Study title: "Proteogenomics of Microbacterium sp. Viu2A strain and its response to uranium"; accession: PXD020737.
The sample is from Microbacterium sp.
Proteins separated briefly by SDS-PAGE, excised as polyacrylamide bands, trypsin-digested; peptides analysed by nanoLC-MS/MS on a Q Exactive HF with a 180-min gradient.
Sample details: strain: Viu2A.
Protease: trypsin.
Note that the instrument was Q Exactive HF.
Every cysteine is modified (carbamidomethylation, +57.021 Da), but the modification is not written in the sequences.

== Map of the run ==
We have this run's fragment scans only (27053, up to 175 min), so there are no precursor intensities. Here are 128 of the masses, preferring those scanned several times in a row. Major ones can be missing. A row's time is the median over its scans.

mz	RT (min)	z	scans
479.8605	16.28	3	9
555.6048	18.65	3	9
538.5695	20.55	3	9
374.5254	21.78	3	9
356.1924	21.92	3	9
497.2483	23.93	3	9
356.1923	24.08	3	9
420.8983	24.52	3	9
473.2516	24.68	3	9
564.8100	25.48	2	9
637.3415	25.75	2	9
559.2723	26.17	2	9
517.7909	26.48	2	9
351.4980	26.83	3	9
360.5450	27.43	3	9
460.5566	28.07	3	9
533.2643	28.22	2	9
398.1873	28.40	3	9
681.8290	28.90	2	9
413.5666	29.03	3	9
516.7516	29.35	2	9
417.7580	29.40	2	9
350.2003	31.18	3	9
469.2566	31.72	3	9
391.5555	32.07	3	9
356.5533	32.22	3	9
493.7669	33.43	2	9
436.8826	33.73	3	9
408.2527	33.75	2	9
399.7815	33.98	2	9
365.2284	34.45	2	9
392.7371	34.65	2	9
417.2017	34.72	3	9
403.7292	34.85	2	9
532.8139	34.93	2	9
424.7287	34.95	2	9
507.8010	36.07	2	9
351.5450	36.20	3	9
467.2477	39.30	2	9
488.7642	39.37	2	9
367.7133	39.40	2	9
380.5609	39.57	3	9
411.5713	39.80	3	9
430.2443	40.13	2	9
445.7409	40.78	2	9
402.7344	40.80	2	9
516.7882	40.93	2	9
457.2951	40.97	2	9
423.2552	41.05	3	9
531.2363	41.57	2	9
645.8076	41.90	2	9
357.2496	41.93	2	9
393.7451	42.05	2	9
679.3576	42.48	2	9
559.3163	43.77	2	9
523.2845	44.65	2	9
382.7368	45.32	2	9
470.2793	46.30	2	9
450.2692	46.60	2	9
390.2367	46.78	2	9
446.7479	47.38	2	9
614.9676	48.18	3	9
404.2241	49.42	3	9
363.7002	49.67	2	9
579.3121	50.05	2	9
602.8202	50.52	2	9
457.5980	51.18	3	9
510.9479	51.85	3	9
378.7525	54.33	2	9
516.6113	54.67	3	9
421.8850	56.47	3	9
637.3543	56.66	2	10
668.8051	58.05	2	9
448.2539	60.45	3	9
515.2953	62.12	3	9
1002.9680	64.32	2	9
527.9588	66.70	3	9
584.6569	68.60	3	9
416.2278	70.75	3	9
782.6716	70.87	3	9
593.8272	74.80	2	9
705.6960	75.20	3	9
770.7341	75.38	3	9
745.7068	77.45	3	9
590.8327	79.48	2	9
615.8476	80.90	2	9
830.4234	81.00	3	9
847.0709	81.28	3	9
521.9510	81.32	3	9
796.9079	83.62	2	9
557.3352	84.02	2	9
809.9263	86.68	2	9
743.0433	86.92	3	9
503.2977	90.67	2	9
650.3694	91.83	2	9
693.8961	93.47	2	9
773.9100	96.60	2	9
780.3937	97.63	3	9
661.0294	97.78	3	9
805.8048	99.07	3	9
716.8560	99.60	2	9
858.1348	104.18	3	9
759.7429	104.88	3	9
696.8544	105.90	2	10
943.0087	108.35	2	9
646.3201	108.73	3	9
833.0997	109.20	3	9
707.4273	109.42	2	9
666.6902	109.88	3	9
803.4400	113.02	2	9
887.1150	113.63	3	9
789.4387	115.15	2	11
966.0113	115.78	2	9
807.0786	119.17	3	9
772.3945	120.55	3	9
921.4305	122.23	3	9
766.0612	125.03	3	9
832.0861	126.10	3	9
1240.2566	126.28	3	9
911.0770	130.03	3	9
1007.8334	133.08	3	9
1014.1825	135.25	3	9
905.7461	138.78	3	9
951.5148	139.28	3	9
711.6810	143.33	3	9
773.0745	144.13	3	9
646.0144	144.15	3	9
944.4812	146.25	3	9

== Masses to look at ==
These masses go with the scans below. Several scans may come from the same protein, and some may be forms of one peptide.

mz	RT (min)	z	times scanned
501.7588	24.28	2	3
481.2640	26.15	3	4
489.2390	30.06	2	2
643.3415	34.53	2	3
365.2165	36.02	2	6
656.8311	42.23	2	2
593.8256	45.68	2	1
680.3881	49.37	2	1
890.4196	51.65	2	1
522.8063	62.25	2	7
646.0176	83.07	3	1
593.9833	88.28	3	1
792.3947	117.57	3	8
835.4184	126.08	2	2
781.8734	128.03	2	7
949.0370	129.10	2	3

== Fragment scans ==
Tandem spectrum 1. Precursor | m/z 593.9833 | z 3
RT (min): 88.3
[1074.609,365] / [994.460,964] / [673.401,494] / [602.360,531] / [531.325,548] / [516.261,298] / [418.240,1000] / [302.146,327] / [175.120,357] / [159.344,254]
Labelled peaks: 175.120 y1; 302.146 y3-NH3; 418.240 y4; 531.325 y5; 602.360 y6; 673.401 y7; 994.460 b11
Top hit: ADGIAGHSVGEIAALVGSR, strong, 90%

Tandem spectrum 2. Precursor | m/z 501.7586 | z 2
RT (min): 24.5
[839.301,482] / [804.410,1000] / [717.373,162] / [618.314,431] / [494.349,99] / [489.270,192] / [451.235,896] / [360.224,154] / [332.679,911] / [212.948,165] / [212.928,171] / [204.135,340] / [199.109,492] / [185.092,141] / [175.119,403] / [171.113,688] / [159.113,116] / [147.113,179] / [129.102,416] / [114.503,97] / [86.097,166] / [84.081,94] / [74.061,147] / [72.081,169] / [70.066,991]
Labelled peaks: 70.066 imm(P); 72.081 imm(V); 74.061 a1; 84.081 imm(K-NH3); 129.102 y1-H2O; 147.113 y1; 171.113 a2; 185.092 internal PS; 199.109 b2; 204.135 y2; 360.224 y4; 451.235 y9++; 489.270 y5; 618.314 y6; 717.373 y7; 804.410 y8
Top hit: TPSVEEGVGK, very strong, 99%

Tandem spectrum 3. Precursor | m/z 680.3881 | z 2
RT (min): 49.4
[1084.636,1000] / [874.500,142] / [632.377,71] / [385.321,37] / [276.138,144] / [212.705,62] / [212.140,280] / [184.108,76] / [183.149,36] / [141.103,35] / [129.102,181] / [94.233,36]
Labelled peaks: 212.140 b2-CH4SO; 276.138 b2; 632.377 y6; 874.500 y8; 1084.636 y10
Top hit: M(ox)KPIIESTVGIR, strong, 90%

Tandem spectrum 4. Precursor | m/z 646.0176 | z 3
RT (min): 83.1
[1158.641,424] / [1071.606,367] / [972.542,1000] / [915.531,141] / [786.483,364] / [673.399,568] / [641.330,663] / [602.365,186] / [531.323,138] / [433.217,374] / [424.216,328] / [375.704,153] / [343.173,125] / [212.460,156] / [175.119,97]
Compared with scan 1, this peptide measures about 156.10 Da heavier. The peaks in common include that scan's y1, y5, y6 and y7.
Labelled peaks: 175.119 y1; 343.173 b3; 424.216 b9-H2O++; 433.217 b9++; 531.323 y5; 602.365 y6; 641.330 b7; 673.399 y7; 786.483 y8; 915.531 y9; 972.542 y10; 1071.606 y11; 1158.641 y12
Top hit: RADGIAGHSVGEIAALVGSR, very strong, 99%

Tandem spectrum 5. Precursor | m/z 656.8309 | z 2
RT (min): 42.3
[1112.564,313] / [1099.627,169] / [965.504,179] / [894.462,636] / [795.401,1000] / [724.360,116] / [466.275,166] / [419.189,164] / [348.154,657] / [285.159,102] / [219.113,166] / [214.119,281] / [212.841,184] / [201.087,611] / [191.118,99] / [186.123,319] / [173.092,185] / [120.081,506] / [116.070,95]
Labelled peaks: 120.081 imm(F); 173.092 a2; 191.118 internal FA-CO; 201.087 b2; 219.113 internal FA; 348.154 b3; 419.189 b4; 466.275 y3; 724.360 y5; 795.401 y6; 894.462 y7; 965.504 y8; 1112.564 y9
Top hit: AEFAVAEEYRK, very strong, 99%

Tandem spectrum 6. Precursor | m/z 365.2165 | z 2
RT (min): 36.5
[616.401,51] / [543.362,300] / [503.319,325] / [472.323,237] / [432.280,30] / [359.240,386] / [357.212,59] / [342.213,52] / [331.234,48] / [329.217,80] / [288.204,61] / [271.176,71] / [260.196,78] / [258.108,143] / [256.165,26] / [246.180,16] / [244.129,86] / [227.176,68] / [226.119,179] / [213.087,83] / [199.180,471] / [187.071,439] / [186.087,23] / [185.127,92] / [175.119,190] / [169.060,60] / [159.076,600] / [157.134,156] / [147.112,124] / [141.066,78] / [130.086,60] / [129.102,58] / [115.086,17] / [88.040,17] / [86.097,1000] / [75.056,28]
Labelled peaks: 86.097 imm(L/I); 88.040 a1; 157.134 internal AI-CO; 159.076 a2; 169.060 b2-H2O; 175.119 y1; 185.127 internal AI; 187.071 b2; 256.165 internal AAI; 258.108 b3; 271.176 y2-NH3; 288.204 y2; 342.213 y3-NH3; 359.240 y3; 472.323 y4; 543.362 y5
Top hit: DAAIAIR, very strong, 99%

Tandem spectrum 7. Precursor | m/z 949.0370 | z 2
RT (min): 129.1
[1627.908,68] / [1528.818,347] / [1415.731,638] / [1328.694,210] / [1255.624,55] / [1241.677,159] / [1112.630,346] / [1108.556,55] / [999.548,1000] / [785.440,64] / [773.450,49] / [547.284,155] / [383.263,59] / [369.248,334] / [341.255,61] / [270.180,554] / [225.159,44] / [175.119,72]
Labelled peaks: 175.119 y1; 270.180 b3; 341.255 a4; 369.248 b4; 547.284 y5; 773.450 y7; 785.440 b8; 999.548 y9; 1112.630 y10; 1241.677 y11; 1328.694 y12; 1415.731 y13; 1528.818 y14
Top hit: GVIVISSELPELLGISDR, very strong, 99%

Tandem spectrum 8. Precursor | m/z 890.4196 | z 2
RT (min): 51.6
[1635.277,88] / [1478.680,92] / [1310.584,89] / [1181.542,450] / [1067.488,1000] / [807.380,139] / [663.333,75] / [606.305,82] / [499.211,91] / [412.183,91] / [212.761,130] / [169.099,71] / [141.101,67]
Labelled peaks: 141.101 internal PA-CO; 169.099 internal PA; 412.183 internal PAEN; 606.305 y5; 663.333 y6; 807.380 y8; 1067.488 y10; 1181.542 y11; 1310.584 y12; 1478.680 y14
Top hit: LTSPAENPYGSGPYGNR, strong, 90%

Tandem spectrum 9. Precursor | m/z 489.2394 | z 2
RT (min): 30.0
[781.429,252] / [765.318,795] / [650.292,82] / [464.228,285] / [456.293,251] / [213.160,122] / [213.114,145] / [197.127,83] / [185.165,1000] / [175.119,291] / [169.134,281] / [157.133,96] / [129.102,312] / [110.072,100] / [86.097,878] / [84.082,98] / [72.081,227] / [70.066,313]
Labelled peaks: 72.081 imm(V); 86.097 imm(L/I); 175.119 y1; 185.165 a2; 213.160 b2; 464.228 y4; 650.292 y6; 765.318 y7
Top hit: VIDADTGMR, very strong, 99%

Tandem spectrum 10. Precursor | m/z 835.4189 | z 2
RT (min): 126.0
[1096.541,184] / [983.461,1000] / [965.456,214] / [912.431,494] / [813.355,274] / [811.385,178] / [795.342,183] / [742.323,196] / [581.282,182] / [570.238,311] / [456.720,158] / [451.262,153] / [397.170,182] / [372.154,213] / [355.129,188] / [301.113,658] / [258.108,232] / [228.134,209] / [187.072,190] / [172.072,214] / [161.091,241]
Labelled peaks: 161.091 y2; 172.072 internal NG; 187.072 internal DA; 228.134 internal LN; 258.108 internal DAA; 301.113 internal NGE; 570.238 internal PEDLD; 742.323 b7; 795.342 b8-H2O; 813.355 b8; 912.431 b9; 965.456 b10-H2O; 983.461 b10; 1096.541 b11
Top hit: TPEDLDAAVALLNGEAA, strong, 90%

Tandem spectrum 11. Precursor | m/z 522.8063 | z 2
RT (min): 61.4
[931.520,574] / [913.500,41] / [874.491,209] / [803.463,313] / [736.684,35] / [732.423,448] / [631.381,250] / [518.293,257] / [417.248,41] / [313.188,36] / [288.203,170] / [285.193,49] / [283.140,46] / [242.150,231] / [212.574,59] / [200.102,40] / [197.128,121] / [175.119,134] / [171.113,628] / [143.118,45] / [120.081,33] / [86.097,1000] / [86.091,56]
Labelled peaks: 86.097 imm(L/I); 143.118 a2; 171.113 b2; 175.119 y1; 200.102 internal GAA; 242.150 b3; 285.193 a4; 288.203 y2; 313.188 b4; 417.248 y3; 518.293 y4; 631.381 y5; 732.423 y6; 803.463 y7; 874.491 y8; 931.520 y9
Top hit: IGAATLTELR, very strong, 99%

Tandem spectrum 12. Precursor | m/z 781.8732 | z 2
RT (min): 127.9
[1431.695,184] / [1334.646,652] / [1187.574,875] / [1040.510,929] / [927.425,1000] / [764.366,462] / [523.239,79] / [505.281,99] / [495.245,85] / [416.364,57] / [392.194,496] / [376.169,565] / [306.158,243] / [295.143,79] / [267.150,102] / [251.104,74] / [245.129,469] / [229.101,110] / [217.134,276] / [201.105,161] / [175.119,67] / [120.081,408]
Labelled peaks: 120.081 imm(F); 175.119 y1; 201.105 a2; 217.134 internal PF-CO; 229.101 b2; 245.129 internal PF; 251.104 internal YS; 267.150 internal FF-CO; 295.143 internal FF; 306.158 y2; 376.169 b3; 495.245 a4; 505.281 internal PFFL; 523.239 b4; 764.366 y6; 927.425 y7; 1040.510 y8; 1187.574 y9; 1334.646 y10; 1431.695 y11
Top hit: MPFFLYSLEEMR, very strong, 99%

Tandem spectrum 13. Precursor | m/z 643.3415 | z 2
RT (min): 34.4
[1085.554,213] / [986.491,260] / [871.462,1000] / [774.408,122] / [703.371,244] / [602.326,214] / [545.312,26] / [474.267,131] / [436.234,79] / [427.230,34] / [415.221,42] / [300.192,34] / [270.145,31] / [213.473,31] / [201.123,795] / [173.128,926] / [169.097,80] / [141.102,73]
Labelled peaks: 141.102 internal PA-CO; 169.097 internal PA; 173.128 a2; 201.123 b2; 270.145 internal PAT; 300.192 b3; 415.221 b4; 427.230 y9-H2O++; 436.234 y9++; 474.267 y4; 602.326 y6; 703.371 y7; 774.408 y8; 871.462 y9; 986.491 y10; 1085.554 y11
Top hit: TVVDPATGAPTTR, very strong, 99%

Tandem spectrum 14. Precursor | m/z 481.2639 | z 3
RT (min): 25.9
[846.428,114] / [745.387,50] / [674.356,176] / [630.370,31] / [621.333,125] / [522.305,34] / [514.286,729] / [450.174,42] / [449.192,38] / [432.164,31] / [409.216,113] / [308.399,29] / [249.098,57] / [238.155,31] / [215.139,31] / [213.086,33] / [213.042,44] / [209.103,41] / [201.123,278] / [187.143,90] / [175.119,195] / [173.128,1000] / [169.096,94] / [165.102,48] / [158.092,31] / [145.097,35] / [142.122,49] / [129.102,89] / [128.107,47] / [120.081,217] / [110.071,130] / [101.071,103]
Relative to scan 13, the neutral mass is about 156.10 Da heavier. Shared peaks include that scan's b2. Moved by the same mass, divided by the ion's charge: scan 13's y4 to 630.370 (y5 here), y9++ to 514.286 (y10++ here).
Labelled peaks: 158.092 y1-NH3; 169.096 internal PA; 173.128 a2; 175.119 y1; 201.123 b2; 213.086 internal DP; 514.286 y10++; 621.333 y12++; 630.370 y5
Top hit: TVVDPATGAPTTRR, strong, 90%

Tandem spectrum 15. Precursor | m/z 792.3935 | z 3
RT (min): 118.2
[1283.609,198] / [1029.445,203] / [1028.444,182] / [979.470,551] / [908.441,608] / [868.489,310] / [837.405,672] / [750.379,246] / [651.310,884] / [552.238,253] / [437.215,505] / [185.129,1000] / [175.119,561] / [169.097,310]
Labelled peaks: 169.097 internal AP; 175.119 y1; 185.129 b2; 437.215 y3; 552.238 y4; 651.310 y5; 750.379 y6; 837.405 y7; 908.441 y8; 979.470 y9; 1283.609 b12
Top hit: ALAPAFPHDAEYLAASVVDFDR, strong, 90%

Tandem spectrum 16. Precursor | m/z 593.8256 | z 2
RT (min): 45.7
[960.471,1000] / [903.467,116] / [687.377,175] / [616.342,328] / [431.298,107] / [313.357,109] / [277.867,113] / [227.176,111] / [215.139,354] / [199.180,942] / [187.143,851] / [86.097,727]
Labelled peaks: 86.097 imm(L/I); 199.180 a2; 227.176 b2; 616.342 y6; 687.377 y7; 903.467 y9; 960.471 y10
Top hit: LIGSEAPLGSSR, strong, 90%

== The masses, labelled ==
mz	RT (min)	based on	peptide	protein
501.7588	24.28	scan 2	TPSVEEGVGK	gguA
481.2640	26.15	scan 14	TVVDPATGAPTTRR	DUF6458 domain-containing protein (A0A4Y4B5I5)
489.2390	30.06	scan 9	VIDADTGMR	[acyl-carrier-protein] S-malonyltransferase (A0A4Y4B8K9)
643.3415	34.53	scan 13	TVVDPATGAPTTR	DUF6458 domain-containing protein (A0A4Y4B5I5)
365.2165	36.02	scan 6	DAAIAIR	Uncharacterized protein (A0A4Y4B7H5)
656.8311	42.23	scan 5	AEFAVAEEYRK	gguA
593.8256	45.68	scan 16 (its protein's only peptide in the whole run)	LIGSEAPLGSSR	Carbohydrate kinase PfkB domain-containing protein (A0AAD3ZXZ3) (rests on one peptide)
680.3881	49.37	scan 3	M(ox)KPIIESTVGIR	Uncharacterized protein (A0A4Y4B7H5)
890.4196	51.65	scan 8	LTSPAENPYGSGPYGNR	dcd
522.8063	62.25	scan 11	IGAATLTELR	polA
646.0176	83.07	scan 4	RADGIAGHSVGEIAALVGSR	[acyl-carrier-protein] S-malonyltransferase (A0A4Y4B8K9)
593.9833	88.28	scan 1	ADGIAGHSVGEIAALVGSR	[acyl-carrier-protein] S-malonyltransferase (A0A4Y4B8K9)
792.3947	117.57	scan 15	ALAPAFPHDAEYLAASVVDFDR	Uncharacterized protein (A0A4Y4B7H5)
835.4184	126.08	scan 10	TPEDLDAAVALLNGEAA	[acyl-carrier-protein] S-malonyltransferase (A0A4Y4B8K9)
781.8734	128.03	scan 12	MPFFLYSLEEMR	Uncharacterized protein (A0A4Y4B7H5)
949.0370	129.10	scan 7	GVIVISSELPELLGISDR	gguA

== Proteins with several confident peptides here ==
- Scans 1, 4, 9 and 10: 4 peptides of [acyl-carrier-protein] S-malonyltransferase (MLI01_20040, A0A4Y4B8K9, Microbacterium maritypicum). These scans cover residues 96-124 and 305-321 of its 321 residues.
- Scans 2, 5 and 7: 3 peptides of Sugar ABC transporter ATP-binding protein (gguA, A0ACD4BAS7, Microbacterium maritypicum). These scans cover residues 383-393, 399-408 and 460-477 of its 513 residues.
- Scans 3, 6, 12 and 15: 4 peptides of Uncharacterized protein (MLI01_26230, A0A4Y4B7H5, Microbacterium maritypicum). These scans cover residues 38-44, 75-96, 275-286 and 464-475 of its 479 residues.
- Scans 13 and 14: 2 peptides of DUF6458 domain-containing protein (F6W70_08000, A0A4Y4B5I5, Microbacterium maritypicum). These scans cover residues 63-76 of its 86 residues.